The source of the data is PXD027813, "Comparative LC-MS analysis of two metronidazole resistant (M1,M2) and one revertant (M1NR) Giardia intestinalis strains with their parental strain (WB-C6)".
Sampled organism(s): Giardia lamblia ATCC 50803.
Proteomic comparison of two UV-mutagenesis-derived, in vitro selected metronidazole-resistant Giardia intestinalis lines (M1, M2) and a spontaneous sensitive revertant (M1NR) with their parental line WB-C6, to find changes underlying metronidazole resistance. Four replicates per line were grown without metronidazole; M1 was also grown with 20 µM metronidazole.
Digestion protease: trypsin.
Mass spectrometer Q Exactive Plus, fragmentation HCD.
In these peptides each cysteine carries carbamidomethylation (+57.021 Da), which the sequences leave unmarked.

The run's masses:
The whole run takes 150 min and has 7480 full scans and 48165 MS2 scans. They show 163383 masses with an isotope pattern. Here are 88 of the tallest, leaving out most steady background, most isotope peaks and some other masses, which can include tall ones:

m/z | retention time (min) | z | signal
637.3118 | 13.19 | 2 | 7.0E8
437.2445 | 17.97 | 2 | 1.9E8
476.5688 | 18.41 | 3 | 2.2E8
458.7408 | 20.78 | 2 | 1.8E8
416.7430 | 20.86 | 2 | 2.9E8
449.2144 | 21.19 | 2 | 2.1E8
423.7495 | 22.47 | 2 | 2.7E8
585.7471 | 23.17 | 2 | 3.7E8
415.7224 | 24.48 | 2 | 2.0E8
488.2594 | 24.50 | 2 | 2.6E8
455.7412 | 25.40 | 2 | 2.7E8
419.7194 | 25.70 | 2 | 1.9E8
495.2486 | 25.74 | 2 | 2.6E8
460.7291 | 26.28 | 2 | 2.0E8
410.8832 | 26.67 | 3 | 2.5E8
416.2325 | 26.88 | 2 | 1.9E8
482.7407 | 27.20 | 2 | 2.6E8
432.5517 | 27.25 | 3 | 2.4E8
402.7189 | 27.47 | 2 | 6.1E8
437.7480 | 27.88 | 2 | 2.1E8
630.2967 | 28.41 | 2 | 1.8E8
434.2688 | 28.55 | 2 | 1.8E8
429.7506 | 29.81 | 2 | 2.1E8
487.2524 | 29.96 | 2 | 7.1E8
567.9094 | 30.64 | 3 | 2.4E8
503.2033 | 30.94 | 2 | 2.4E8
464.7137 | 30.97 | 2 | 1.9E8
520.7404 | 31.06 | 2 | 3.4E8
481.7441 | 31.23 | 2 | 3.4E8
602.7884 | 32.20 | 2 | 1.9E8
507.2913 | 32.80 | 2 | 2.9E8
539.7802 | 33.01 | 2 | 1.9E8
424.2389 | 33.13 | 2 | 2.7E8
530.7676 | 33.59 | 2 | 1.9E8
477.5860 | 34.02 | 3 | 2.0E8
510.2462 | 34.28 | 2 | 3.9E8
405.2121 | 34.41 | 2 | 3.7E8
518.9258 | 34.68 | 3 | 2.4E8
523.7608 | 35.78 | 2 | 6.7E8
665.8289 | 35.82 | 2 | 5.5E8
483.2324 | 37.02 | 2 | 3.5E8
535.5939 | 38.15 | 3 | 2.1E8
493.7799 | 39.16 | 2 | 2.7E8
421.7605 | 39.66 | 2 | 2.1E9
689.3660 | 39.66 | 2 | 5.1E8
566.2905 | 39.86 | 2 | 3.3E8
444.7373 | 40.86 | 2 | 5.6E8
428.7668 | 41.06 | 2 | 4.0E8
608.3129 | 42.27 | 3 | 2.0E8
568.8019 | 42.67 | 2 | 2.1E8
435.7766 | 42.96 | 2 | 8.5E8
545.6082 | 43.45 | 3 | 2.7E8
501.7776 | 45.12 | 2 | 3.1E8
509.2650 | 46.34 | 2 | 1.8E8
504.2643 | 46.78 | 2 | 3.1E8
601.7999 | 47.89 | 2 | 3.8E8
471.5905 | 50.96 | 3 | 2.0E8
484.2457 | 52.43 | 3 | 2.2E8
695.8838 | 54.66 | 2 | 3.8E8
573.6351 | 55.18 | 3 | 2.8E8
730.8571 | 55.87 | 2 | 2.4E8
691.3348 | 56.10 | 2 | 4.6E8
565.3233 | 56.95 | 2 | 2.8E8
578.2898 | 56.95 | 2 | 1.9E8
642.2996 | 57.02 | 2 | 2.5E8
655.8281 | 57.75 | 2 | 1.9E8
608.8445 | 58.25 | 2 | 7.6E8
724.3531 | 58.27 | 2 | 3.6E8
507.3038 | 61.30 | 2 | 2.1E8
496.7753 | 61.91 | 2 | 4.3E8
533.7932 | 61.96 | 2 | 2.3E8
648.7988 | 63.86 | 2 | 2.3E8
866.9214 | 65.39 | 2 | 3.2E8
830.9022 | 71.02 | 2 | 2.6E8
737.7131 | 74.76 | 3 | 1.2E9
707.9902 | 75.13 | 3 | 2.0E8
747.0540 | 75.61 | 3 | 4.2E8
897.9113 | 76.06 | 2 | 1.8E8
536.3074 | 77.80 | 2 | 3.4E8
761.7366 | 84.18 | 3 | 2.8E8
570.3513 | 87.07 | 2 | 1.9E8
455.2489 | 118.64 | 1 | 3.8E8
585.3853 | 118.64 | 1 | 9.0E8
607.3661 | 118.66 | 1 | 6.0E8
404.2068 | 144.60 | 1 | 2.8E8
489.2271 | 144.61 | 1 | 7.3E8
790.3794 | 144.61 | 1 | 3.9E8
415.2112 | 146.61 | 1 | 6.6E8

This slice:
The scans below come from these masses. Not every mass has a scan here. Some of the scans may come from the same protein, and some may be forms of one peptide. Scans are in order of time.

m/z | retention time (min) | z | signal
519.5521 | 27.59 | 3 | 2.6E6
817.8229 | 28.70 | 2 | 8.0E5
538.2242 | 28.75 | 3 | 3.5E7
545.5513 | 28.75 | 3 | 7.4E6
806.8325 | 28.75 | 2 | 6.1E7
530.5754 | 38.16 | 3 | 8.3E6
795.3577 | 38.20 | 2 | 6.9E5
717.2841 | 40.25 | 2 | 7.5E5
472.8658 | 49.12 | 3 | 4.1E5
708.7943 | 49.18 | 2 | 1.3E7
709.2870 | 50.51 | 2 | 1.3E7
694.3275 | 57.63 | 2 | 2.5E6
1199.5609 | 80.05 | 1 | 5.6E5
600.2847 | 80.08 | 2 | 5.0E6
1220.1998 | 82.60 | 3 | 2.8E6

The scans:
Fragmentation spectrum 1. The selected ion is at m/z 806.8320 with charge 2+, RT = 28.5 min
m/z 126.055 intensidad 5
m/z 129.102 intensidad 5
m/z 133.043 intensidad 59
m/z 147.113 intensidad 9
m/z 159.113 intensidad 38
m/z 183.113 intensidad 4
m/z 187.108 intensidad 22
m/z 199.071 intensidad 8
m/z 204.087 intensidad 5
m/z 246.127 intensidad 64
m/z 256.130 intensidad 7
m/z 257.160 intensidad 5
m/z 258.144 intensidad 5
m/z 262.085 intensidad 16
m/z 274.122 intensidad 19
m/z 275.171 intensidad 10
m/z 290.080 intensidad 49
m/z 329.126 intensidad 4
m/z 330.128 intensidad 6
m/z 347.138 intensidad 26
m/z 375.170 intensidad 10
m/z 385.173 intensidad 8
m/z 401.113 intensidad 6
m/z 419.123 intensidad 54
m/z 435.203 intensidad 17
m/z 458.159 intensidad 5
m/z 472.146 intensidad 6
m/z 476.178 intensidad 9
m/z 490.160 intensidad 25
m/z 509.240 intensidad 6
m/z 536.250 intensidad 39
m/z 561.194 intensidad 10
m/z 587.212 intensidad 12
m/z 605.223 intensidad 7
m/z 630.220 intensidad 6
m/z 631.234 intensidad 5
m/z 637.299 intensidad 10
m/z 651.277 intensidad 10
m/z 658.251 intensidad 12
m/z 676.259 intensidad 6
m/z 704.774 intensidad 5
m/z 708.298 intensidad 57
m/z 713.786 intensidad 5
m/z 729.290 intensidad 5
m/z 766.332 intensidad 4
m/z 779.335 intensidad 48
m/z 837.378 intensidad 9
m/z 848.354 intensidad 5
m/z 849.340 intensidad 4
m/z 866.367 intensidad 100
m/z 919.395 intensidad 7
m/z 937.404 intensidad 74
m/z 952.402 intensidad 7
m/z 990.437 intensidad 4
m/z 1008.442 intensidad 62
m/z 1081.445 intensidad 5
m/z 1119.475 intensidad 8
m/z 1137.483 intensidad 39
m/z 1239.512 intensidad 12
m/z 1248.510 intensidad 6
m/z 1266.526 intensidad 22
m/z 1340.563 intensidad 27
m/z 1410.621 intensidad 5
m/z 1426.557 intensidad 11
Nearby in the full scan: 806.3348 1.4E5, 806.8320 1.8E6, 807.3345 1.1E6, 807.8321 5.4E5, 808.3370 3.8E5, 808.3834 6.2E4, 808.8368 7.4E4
Ions assigned:
129.102  y1-H2O
133.043  imm C(cam)
147.113  y1
159.113  a2
187.108  b2
257.160  y2-H2O
258.144  y2-NH3
262.085  int. TC
275.171  y2
290.080  int. CE
329.126  b3-H2O
330.128  int. EEA
347.138  b3
401.113  int. CEE-H2O
419.123  int. CEE
435.203  y3
476.178  b4
490.160  int. CEEA
536.250  y4
587.212  b5-H2O
605.223  b5
651.277  y5
658.251  b6-H2O
676.259  b6
704.774  y13-H2O²⁺
708.298  y6
713.786  y13²⁺
729.290  b7-H2O
779.335  y7
848.354  y8-H2O
849.340  y8-NH3
866.367  y8
919.395  y9-H2O
937.404  y9
990.437  y10-H2O
1008.442  y10
1119.475  y11-H2O
1137.483  y11
1248.510  y12-H2O
1266.526  y12
1426.557  y13
Call: SVCEEAASAGDTCQK, probability 99%
Source protein: VSP with INR (GL50803_0014586, A0A644F893)
Likely co-fragmented peptide: CITTGEDAEGACTTK [z=2] - b2 274.122, b3 375.170, y4 509.240, y6 637.299, y8 837.378, y9 952.402, y10 1081.445, y12 1239.512, y13 1340.563

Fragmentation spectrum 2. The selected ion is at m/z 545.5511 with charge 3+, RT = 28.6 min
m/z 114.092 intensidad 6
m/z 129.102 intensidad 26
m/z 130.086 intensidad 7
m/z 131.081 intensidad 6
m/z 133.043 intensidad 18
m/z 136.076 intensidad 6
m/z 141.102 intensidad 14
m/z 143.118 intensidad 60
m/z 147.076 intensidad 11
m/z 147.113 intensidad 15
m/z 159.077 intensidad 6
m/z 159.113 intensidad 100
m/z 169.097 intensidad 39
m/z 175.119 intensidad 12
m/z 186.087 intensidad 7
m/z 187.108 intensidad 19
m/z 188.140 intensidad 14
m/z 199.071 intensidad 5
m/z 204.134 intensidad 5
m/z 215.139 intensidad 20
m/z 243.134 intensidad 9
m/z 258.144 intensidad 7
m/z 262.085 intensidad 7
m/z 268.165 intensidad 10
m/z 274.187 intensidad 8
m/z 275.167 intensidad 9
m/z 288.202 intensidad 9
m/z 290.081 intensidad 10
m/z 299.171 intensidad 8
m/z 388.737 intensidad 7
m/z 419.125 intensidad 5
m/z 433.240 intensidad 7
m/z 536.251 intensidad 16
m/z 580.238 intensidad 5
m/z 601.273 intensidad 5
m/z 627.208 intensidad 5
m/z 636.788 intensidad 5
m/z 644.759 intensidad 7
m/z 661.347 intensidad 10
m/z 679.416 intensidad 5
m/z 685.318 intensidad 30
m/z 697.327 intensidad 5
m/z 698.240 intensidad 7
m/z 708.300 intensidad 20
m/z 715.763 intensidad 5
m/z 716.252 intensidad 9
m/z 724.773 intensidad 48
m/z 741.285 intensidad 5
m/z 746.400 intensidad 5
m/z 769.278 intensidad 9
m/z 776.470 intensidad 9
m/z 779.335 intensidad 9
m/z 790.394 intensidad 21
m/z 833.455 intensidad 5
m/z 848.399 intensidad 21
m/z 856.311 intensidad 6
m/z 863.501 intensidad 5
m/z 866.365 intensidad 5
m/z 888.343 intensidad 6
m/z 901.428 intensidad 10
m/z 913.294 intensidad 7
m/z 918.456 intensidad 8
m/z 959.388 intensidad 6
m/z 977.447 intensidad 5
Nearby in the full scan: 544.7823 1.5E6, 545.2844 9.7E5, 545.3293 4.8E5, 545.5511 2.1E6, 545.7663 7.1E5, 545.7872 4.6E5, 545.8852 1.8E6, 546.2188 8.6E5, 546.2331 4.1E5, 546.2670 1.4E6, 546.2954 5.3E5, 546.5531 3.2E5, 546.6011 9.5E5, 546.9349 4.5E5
Relative to scan 1, the neutral mass is about 21.98 Da heavier. Shared peaks include that scan's b2, y1, y2, y4, y6, y7 and y8. Moved by the same mass, divided by the ion's charge: that scan's b5 to 627.208, b6 to 698.240, y13²⁺ to 724.773.
Ions assigned:
129.102  y1-H2O
130.086  y1-NH3
131.081  int. AS-CO
133.043  imm C(cam)
147.113  y1
159.077  int. AS
159.113  a2
169.097  b2-H2O
187.108  b2
258.144  y2-NH3
262.085  int. TC
275.167  y2
290.081  int. CE
536.251  y4
580.238  y11²⁺
627.208  b5
644.759  y12²⁺
698.240  b6
708.300  y6
715.763  y13-H2O²⁺
716.252  y13-NH3²⁺
724.773  y13²⁺
741.285  a7
769.278  b7
779.335  y7
856.311  b8
866.365  y8
Call: SVCEEAASAGDTCQK with a sodium ion in place of a proton (+21.982 Da) (unlocalised), probability 90%
Source protein: VSP with INR (GL50803_0014586, A0A644F893)

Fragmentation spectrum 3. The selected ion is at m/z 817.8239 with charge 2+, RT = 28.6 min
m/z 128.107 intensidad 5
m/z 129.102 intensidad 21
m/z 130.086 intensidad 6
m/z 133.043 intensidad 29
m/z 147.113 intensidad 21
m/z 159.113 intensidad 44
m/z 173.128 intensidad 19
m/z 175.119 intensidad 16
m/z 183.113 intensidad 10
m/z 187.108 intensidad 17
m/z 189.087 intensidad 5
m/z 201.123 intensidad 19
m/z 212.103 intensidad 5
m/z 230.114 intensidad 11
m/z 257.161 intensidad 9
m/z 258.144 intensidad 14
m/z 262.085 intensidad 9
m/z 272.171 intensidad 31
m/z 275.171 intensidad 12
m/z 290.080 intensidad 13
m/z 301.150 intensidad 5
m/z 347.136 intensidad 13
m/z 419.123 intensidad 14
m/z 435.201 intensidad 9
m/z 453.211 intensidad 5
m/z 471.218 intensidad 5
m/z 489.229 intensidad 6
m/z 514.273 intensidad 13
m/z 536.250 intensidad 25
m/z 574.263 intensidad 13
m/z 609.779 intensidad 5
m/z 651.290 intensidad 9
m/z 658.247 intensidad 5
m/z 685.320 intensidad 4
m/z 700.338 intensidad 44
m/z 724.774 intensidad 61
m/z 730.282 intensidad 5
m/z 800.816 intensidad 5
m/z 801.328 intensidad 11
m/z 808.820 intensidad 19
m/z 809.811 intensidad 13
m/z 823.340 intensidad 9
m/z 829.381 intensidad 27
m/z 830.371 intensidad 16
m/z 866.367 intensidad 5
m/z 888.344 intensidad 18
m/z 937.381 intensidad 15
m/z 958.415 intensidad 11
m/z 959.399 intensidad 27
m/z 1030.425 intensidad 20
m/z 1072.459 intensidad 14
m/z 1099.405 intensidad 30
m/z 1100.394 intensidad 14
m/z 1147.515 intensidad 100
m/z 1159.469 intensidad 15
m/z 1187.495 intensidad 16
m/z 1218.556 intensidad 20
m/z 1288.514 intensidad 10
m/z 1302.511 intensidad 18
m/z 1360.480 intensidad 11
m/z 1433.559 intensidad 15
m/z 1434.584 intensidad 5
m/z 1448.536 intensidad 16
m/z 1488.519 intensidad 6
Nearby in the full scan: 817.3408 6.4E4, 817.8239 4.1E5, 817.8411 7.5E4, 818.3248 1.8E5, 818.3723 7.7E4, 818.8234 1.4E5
The same neutral mass as scan 2, in a different charge state and at about the same time. A modification may sit on another residue here, which would move the fragments between the two sites. Shared peaks include that scan's b2, y1, y2, y4 and y13²⁺.
Ions assigned:
129.102  y1-H2O
130.086  y1-NH3
133.043  imm C(cam)
147.113  y1
159.113  a2
187.108  b2
212.103  int. AAS-H2O
230.114  int. AAS
257.161  y2-H2O
258.144  y2-NH3
275.171  y2
301.150  int. AASA
347.136  b3
419.123  int. CEE
435.201  y3
536.250  y4
658.247  b6-H2O
724.774  y13²⁺
730.282  y6
801.328  y7
808.820  prec-H2O²⁺
888.344  y8
959.399  y9
1030.425  y10
1099.405  b11
1159.469  y11
1288.514  y12
1360.480  b13
1448.536  y13
1488.519  b14
Call: SVCEEAASAGDTCQK, carrying a sodium ion in place of a proton (+21.982 Da) at an undetermined site, probability 90%
Source protein: VSP with INR (GL50803_0014586, A0A644F893)

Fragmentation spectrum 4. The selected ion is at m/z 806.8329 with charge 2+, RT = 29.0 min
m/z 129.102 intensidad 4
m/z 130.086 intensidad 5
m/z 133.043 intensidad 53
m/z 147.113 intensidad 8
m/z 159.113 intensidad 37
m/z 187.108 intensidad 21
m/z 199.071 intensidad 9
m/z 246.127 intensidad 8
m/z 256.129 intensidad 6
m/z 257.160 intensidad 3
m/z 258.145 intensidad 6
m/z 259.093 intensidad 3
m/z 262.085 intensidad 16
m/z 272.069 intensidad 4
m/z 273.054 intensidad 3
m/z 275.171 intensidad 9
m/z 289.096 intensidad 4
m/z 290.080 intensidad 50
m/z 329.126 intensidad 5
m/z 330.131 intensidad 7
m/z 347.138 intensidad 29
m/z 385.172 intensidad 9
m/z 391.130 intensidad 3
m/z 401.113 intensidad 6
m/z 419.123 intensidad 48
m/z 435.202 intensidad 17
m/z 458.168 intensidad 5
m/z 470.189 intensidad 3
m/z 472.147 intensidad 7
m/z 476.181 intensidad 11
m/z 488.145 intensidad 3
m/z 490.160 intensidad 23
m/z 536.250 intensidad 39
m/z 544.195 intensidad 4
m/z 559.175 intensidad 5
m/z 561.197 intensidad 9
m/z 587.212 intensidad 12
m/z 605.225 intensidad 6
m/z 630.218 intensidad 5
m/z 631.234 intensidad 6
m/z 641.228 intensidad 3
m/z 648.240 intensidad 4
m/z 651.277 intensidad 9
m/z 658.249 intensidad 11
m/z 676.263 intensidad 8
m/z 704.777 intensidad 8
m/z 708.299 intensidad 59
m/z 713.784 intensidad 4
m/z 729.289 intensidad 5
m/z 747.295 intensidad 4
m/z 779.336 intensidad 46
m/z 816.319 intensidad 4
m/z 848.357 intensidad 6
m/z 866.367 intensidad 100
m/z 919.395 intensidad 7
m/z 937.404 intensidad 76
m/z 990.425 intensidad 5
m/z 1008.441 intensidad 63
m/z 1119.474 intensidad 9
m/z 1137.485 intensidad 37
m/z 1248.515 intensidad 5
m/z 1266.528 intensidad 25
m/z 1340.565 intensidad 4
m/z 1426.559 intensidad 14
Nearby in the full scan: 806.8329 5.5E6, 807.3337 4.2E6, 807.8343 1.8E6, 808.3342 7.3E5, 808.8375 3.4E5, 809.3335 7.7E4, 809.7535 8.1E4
Same precursor as scan 1. The peaks in common include that scan's y7, y8, y9, y10, y11, y12, y13 and y13²⁺.
Ions assigned:
129.102  y1-H2O
130.086  y1-NH3
133.043  imm C(cam)
147.113  y1
159.113  a2
187.108  b2
257.160  y2-H2O
258.145  y2-NH3
259.093  int. EE
262.085  int. TC
272.069  int. CE-H2O
275.171  y2
289.096  int. CQ
290.080  int. CE
329.126  b3-H2O
330.131  int. EEA
347.138  b3
401.113  int. CEE-H2O
419.123  int. CEE
435.202  y3
458.168  b4-H2O
476.181  b4
490.160  int. CEEA
536.250  y4
587.212  b5-H2O
605.225  b5
651.277  y5
658.249  b6-H2O
676.263  b6
704.777  y13-H2O²⁺
708.299  y6
713.784  y13²⁺
729.289  b7-H2O
747.295  b7
779.336  y7
816.319  b8-H2O
848.357  y8-H2O
866.367  y8
919.395  y9-H2O
937.404  y9
990.425  y10-H2O
1008.441  y10
1119.474  y11-H2O
1137.485  y11
1248.515  y12-H2O
1266.528  y12
1426.559  y13
Call: SVCEEAASAGDTCQK, probability 99%
Source protein: VSP with INR (GL50803_0014586, A0A644F893)

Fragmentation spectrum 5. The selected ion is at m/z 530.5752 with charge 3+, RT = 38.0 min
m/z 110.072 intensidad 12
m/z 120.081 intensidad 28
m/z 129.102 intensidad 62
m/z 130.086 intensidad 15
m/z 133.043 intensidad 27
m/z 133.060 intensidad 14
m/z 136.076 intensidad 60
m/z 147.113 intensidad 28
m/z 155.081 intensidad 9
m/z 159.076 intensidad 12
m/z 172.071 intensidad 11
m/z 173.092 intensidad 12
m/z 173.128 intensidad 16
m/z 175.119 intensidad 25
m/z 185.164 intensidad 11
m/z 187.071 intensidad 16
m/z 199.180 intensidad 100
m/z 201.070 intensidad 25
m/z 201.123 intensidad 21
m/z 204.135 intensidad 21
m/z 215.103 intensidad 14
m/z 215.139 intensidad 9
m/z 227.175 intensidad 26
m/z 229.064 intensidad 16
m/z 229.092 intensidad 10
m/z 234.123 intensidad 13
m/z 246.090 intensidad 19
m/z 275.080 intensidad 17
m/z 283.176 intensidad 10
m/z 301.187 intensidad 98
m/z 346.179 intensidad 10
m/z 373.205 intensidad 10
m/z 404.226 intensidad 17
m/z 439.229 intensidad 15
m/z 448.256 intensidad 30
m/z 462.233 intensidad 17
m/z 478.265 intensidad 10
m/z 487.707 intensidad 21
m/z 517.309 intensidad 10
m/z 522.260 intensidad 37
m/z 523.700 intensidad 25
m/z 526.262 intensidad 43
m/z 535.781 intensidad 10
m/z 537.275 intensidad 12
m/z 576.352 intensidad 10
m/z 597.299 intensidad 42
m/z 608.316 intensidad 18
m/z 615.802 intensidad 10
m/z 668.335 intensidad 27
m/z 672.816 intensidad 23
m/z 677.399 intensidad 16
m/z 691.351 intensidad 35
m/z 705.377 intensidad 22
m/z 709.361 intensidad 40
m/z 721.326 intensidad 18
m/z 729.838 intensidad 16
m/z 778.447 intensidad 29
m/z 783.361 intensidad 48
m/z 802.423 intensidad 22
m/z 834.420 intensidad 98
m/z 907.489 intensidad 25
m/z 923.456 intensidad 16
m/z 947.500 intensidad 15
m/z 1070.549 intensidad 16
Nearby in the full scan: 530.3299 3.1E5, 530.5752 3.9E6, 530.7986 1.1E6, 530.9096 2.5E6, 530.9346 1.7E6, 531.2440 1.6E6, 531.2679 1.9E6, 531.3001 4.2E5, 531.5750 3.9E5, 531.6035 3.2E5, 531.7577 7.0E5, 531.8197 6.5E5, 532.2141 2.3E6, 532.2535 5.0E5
Ions assigned:
120.081  imm F
129.102  y1-H2O
130.086  y1-NH3
133.043  imm C(cam)
136.076  imm Y
147.113  y1
204.135  y2
229.064  b2-NH3
229.092  int. NGG
246.090  b2
275.080  int. GGC
283.176  y3-H2O
301.187  y3
448.256  y4
478.265  int. TTKF
535.781  y9²⁺
576.352  y5
672.816  y12²⁺
677.399  y6
721.326  y13-NH3²⁺
729.838  y13²⁺
778.447  y7
907.489  y8
1070.549  y9
Call: MNGGCYETTKFPGK, probability 99%
Source protein: VSP with INR (GL50803_0014586, A0A644F893)

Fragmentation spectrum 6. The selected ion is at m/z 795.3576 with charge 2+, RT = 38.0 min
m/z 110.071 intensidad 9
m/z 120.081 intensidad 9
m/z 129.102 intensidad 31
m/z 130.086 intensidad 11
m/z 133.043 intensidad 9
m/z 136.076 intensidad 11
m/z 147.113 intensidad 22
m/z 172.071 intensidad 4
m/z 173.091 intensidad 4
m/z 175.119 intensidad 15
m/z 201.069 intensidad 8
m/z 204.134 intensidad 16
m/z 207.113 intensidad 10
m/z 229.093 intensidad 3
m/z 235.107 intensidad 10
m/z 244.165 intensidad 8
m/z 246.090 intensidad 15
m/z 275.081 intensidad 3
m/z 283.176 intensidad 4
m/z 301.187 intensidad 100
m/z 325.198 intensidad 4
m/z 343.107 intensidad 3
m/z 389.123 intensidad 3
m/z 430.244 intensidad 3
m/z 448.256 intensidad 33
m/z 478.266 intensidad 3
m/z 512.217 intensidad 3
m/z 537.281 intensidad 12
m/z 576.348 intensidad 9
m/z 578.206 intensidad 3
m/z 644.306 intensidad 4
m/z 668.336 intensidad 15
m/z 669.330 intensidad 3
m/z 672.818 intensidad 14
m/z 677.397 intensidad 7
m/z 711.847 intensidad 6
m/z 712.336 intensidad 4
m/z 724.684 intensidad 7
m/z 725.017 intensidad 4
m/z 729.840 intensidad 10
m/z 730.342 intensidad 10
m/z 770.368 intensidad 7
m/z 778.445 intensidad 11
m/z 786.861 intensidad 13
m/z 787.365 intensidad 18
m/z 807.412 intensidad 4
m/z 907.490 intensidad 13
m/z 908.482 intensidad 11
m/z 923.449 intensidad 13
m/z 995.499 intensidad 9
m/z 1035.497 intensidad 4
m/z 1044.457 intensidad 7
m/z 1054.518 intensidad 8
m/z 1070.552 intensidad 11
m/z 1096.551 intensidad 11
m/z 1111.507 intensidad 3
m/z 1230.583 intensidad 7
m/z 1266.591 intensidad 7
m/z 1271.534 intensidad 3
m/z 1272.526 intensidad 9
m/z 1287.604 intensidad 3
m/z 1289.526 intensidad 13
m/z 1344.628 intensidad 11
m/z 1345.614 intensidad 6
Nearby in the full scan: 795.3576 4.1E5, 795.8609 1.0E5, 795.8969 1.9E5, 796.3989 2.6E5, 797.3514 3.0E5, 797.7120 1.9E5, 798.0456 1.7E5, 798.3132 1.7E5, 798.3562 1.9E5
The same neutral mass as scan 5, at another charge and at about the same time. The peaks in common include scan 5's y4, y5, y6, y7, y8, y9, y12²⁺ and y13²⁺.
Ions assigned:
120.081  imm F
129.102  y1-H2O
130.086  y1-NH3
133.043  imm C(cam)
136.076  imm Y
147.113  y1
172.071  int. NG
204.134  y2
229.093  int. NGG
246.090  b2
275.081  int. GGC
283.176  y3-H2O
301.187  y3
343.107  b4-NH3
389.123  int. NGGC
430.244  y4-H2O
448.256  y4
478.266  int. TTKF
576.348  y5
644.306  y11²⁺
672.818  y12²⁺
677.397  y6
729.840  y13²⁺
730.342  y13²⁺ M+1
778.445  y7
907.490  y8
1070.552  y9
1230.583  y10
1287.604  y11
1289.526  b11
1344.628  y12
Call: MNGGCYETTKFPGK, probability 99%
Source protein: VSP with INR (GL50803_0014586, A0A644F893)

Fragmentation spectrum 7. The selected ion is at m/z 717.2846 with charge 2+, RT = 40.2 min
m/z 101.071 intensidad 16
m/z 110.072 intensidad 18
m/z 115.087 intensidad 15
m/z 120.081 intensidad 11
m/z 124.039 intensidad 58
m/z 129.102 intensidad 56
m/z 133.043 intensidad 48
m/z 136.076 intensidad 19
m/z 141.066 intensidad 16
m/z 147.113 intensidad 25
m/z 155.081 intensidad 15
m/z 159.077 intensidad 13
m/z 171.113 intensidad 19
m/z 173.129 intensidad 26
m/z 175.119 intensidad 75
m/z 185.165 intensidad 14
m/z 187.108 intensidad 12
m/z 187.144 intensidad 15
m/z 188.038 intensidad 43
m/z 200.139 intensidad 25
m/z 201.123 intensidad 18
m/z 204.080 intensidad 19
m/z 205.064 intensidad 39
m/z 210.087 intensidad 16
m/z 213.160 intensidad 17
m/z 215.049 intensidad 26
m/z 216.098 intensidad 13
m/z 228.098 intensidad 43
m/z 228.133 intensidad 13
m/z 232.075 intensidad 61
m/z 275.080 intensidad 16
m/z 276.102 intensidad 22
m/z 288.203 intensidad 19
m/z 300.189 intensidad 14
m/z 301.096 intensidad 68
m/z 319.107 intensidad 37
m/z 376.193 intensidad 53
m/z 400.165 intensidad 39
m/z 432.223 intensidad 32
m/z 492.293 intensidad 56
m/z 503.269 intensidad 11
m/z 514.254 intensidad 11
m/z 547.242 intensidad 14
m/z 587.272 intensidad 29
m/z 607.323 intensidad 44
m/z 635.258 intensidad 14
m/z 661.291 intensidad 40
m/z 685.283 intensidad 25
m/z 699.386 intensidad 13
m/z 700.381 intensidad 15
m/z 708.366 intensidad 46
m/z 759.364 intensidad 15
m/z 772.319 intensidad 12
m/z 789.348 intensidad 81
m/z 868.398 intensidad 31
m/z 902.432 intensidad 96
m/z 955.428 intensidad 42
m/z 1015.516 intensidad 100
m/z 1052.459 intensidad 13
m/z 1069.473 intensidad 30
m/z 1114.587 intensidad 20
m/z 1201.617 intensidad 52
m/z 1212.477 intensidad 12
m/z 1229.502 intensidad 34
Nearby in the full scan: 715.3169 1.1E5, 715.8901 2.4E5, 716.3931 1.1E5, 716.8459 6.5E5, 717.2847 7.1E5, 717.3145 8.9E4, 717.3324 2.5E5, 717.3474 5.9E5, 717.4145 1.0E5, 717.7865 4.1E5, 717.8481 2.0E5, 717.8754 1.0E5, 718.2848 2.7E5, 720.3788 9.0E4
Ions assigned:
120.081  imm F
133.043  imm C(cam)
141.066  b2-CH4SO
175.119  y1
205.064  b2
288.203  y2
301.096  b3-CH4SO
492.293  y4
607.323  y5
685.283  prec-CH4SO²⁺
708.366  y6
868.398  y7
955.428  y8
1069.473  y9
1212.477  y10-NH3
1229.502  y10
Call: GM[+15.9949]CNSCTN[+0.9840]GFLR, probability 99%
Source protein: VSP with INR (GL50803_0014586, A0A644F893)

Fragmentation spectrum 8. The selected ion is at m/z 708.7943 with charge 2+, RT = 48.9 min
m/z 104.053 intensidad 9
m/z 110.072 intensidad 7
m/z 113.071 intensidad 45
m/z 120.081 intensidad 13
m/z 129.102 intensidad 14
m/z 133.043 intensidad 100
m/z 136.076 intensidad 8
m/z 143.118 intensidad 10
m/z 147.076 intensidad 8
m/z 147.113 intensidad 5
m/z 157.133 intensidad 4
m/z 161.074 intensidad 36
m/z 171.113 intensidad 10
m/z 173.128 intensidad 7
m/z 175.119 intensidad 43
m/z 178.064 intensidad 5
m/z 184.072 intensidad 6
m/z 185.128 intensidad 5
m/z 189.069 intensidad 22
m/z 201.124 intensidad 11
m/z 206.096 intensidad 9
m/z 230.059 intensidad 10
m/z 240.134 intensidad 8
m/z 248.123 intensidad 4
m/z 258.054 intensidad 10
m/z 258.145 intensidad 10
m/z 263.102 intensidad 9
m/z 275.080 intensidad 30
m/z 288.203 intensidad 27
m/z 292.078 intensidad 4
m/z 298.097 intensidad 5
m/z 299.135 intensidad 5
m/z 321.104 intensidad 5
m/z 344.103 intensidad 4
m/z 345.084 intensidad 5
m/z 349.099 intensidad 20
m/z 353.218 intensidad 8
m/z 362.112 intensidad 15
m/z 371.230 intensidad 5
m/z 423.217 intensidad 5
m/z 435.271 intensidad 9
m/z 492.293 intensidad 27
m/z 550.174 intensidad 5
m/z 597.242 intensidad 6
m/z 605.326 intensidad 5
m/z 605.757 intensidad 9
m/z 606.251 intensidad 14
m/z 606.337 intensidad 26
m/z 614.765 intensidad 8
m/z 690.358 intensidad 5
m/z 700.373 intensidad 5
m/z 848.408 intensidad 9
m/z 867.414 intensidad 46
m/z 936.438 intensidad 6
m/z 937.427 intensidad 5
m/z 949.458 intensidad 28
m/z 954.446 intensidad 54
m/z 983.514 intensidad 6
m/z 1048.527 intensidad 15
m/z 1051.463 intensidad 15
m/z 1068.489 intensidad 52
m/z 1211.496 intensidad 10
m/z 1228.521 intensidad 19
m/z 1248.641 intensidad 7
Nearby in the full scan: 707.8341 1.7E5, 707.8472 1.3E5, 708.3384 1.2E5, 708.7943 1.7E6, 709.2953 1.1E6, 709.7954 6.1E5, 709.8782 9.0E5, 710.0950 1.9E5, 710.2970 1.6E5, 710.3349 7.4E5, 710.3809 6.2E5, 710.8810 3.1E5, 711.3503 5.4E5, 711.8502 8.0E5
Against scan 7, the neutral mass is about 16.98 Da lighter. Shared peaks include that scan's y1, y2 and y4.
Ions assigned:
104.053  imm M
120.081  imm F
133.043  imm C(cam)
161.074  a2
175.119  y1
189.069  b2
275.080  int. CN
288.203  y2
292.078  int. MC
321.104  a3
344.103  int. CNS-H2O
349.099  b3
362.112  int. CNS
435.271  y3
492.293  y4
550.174  b5
605.757  y10-H2O²⁺
606.251  y10-NH3²⁺
606.337  y5
614.765  y10²⁺
690.358  y6-NH3
867.414  y7
936.438  y8-H2O
937.427  y8-NH3
954.446  y8
1051.463  y9-NH3
1068.489  y9
1211.496  y10-NH3
1228.521  y10
Call: GMCNSCTNGFLR, probability 99%
Source protein: VSP with INR (GL50803_0014586, A0A644F893)

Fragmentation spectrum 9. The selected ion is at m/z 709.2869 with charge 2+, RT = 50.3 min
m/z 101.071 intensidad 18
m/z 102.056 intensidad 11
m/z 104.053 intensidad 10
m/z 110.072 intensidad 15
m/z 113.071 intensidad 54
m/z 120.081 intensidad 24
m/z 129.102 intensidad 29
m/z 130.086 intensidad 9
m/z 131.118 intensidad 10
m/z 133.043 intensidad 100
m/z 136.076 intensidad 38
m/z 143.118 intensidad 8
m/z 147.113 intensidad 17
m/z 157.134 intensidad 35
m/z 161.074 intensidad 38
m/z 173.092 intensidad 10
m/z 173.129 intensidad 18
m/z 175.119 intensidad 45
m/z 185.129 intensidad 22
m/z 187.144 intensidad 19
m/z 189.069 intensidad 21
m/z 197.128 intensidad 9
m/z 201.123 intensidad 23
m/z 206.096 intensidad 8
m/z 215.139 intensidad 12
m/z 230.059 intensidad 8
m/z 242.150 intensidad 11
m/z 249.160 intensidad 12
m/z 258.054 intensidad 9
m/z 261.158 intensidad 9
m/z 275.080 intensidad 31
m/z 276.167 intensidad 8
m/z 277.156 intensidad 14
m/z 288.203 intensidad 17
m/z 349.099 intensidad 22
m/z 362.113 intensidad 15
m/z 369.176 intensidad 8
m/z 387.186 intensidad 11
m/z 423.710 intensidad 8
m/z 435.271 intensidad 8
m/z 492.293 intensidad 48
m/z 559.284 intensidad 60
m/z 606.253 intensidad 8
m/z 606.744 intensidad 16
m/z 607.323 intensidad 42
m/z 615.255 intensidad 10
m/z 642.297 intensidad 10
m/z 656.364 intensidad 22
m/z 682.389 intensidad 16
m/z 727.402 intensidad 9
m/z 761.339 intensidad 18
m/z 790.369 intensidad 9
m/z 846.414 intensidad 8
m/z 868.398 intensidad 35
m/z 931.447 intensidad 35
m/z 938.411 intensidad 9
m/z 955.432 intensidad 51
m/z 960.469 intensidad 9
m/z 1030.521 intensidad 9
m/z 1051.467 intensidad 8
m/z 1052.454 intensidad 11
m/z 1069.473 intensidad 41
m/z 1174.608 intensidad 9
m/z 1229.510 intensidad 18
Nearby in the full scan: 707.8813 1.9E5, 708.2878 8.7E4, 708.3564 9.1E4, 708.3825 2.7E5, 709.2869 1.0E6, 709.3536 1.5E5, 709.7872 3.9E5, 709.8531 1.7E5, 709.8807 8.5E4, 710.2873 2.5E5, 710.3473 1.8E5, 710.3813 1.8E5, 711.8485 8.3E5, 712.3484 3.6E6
Against scan 8, this peptide measures about 0.99 Da heavier. Recurring here: scan 8's b2, b3, y1, y2, y3 and y4. Moved by the same mass: scan 8's y5 to 607.323, y7 to 868.398, y8 to 955.432, y9 to 1069.473, y10 to 1229.510.
Ions assigned:
104.053  imm M
120.081  imm F
133.043  imm C(cam)
161.074  a2
175.119  y1
189.069  b2
288.203  y2
349.099  b3
362.113  int. CNS
435.271  y3
492.293  y4
606.253  y10-H2O²⁺
606.744  y10-NH3²⁺
607.323  y5
615.255  y10²⁺
868.398  y7
938.411  y8-NH3
955.432  y8
1051.467  y9-H2O
1052.454  y9-NH3
1069.473  y9
1229.510  y10
Call: GMCNSCTN[+0.9840]GFLR, probability 99%
Source protein: VSP with INR (GL50803_0014586, A0A644F893)

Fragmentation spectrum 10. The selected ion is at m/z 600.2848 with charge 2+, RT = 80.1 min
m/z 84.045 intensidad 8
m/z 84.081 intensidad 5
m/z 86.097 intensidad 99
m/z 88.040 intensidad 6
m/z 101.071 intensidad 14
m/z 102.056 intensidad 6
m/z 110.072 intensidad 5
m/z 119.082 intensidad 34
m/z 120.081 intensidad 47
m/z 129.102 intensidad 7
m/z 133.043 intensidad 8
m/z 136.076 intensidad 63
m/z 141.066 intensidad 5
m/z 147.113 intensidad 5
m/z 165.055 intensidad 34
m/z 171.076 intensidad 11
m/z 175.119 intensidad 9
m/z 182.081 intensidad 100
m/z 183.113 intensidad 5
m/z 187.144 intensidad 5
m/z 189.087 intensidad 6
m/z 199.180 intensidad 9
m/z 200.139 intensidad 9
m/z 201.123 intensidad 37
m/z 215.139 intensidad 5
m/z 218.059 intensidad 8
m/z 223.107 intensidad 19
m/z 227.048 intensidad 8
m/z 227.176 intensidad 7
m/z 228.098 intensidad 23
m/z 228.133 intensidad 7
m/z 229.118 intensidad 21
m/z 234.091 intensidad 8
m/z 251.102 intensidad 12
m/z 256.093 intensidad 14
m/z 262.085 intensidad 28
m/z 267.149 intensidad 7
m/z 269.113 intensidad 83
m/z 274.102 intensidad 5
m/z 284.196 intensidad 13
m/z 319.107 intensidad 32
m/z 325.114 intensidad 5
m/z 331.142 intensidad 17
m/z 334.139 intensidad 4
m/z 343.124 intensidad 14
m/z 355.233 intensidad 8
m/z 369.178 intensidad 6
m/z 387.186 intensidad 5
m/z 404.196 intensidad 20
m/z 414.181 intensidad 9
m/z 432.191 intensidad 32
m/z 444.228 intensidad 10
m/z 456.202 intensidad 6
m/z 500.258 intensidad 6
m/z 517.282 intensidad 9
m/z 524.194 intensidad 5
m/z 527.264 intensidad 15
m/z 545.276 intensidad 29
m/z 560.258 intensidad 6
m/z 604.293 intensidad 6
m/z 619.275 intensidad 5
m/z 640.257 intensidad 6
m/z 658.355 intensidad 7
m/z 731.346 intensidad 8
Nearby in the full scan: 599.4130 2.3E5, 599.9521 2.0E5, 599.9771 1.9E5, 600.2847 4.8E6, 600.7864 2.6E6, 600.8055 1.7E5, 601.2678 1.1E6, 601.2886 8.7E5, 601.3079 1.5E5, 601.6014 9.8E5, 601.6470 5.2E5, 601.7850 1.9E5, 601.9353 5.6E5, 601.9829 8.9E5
Ions assigned:
86.097  imm L/I
88.040  imm D
133.043  imm C(cam)
136.076  imm Y
171.076  int. TS-H2O
182.081  y1
189.087  int. TS
199.180  int. LI-CO
201.123  int. ID-CO
218.059  int. CG
227.176  int. LI
229.118  int. ID
234.091  a2
251.102  y2-H2O
256.093  int. DGT-H2O
262.085  b2
269.113  y2
274.102  int. DGT
284.196  int. GLI
319.107  b3
331.142  int. CGL
387.186  int. IDGT
404.196  a4
414.181  b4-H2O
432.191  b4
444.228  int. CGLI
517.282  a5
524.194  y5-H2O
527.264  b5-H2O
545.276  b5
658.355  b6
Call: TCGLIIDGTSY, probability 99%
Source protein: VSP with INR (GL50803_0014586, A0A644F893)

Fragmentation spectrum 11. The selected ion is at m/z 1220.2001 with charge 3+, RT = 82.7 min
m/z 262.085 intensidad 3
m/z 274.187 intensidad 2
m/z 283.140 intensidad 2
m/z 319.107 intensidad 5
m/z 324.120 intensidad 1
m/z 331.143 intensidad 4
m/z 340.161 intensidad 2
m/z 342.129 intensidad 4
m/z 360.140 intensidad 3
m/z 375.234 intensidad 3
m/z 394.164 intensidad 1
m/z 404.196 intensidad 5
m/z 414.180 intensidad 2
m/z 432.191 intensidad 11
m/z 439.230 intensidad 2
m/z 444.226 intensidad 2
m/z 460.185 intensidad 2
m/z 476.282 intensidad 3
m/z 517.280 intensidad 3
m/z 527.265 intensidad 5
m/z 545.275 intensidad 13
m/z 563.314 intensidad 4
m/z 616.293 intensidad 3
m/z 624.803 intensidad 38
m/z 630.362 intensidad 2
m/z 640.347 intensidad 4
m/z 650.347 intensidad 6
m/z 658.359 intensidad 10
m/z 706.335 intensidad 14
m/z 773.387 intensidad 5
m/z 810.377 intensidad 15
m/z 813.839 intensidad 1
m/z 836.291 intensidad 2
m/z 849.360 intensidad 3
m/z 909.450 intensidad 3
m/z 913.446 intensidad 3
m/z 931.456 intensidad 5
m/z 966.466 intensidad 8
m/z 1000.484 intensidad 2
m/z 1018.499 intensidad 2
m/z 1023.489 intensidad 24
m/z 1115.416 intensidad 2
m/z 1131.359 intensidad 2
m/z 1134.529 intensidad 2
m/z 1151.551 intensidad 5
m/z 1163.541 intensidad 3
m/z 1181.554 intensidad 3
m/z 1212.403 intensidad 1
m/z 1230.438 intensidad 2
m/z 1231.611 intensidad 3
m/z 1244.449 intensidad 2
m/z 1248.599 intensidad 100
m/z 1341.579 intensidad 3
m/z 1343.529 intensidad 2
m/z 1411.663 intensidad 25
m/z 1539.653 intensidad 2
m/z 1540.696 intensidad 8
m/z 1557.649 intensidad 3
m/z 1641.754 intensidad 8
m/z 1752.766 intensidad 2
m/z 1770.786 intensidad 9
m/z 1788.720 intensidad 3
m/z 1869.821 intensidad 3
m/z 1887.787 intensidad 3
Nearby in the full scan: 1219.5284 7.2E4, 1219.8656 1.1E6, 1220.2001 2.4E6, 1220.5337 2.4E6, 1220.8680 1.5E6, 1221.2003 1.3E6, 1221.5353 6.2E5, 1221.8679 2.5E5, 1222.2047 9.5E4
Ions assigned:
262.085  b2
274.187  y2
283.140  int. PQG
319.107  b3
331.143  int. CGL
340.161  int. PQGG
342.129  int. ETE-H2O
360.140  int. ETE
375.234  y3
404.196  a4
414.180  b4-H2O
432.191  b4
439.230  int. PQGGV
444.226  int. CGLI
460.185  int. ECAV
476.282  y4
517.280  a5
527.265  b5-H2O
545.275  b5
563.314  y5
616.293  y12-NH3²⁺
624.803  y12²⁺
630.362  a6
640.347  b6-H2O
650.347  y6
658.359  b6
706.335  y13²⁺
773.387  b7
810.377  y7
909.450  y8
913.446  b9-H2O
931.456  b9
966.466  y9
1000.484  b10-H2O
1023.489  y10
1134.529  y11-NH3
1151.551  y11
1163.541  b11-H2O
1181.554  b11
1248.599  y12
1341.579  b12
1411.663  y13
1539.653  b14-H2O
1540.696  y14
1557.649  b14
1641.754  y15
1770.786  y16
1788.720  b16
1887.787  b17
Call: TCGLIIDGTSYCSECAVETEYPQGGVCSSTTVR as its M+1 isotope, probability 99%
Source protein: VSP with INR (GL50803_0014586, A0A644F893)

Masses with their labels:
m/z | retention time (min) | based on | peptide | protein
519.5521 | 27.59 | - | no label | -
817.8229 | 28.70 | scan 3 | SVCEEAASAGDTCQK, carrying a sodium ion in place of a proton (+21.982 Da) at an undetermined site | VSP with INR (A0A644F893)
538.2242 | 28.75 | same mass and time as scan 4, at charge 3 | SVCEEAASAGDTCQK | VSP with INR (A0A644F893)
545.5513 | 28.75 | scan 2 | SVCEEAASAGDTCQK with a sodium ion in place of a proton (+21.982 Da) (unlocalised) | VSP with INR (A0A644F893)
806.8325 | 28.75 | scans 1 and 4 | SVCEEAASAGDTCQK | VSP with INR (A0A644F893)
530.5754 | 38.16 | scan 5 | MNGGCYETTKFPGK | VSP with INR (A0A644F893)
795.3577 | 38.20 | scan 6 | MNGGCYETTKFPGK | VSP with INR (A0A644F893)
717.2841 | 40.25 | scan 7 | GM[+15.9949]CNSCTN[+0.9840]GFLR | VSP with INR (A0A644F893)
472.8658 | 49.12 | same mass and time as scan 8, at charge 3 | GMCNSCTNGFLR | VSP with INR (A0A644F893)
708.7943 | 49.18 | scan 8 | GMCNSCTNGFLR | VSP with INR (A0A644F893)
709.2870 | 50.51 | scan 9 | GMCNSCTN[+0.9840]GFLR | VSP with INR (A0A644F893)
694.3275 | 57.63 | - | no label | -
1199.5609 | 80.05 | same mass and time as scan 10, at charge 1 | TCGLIIDGTSY | VSP with INR (A0A644F893)
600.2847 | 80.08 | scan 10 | TCGLIIDGTSY | VSP with INR (A0A644F893)
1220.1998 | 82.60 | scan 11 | TCGLIIDGTSYCSECAVETEYPQGGVCSSTTVR as its M+1 isotope | VSP with INR (A0A644F893)

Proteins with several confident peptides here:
- Scans 1, 2, 3, 4, 5, 6, 7, 8, 9, 10 and 11: 5 peptides of VSP with INR (GL50803_0014586, A0A644F893). These scans cover residues 481-513 and 526-566 of its 719 residues.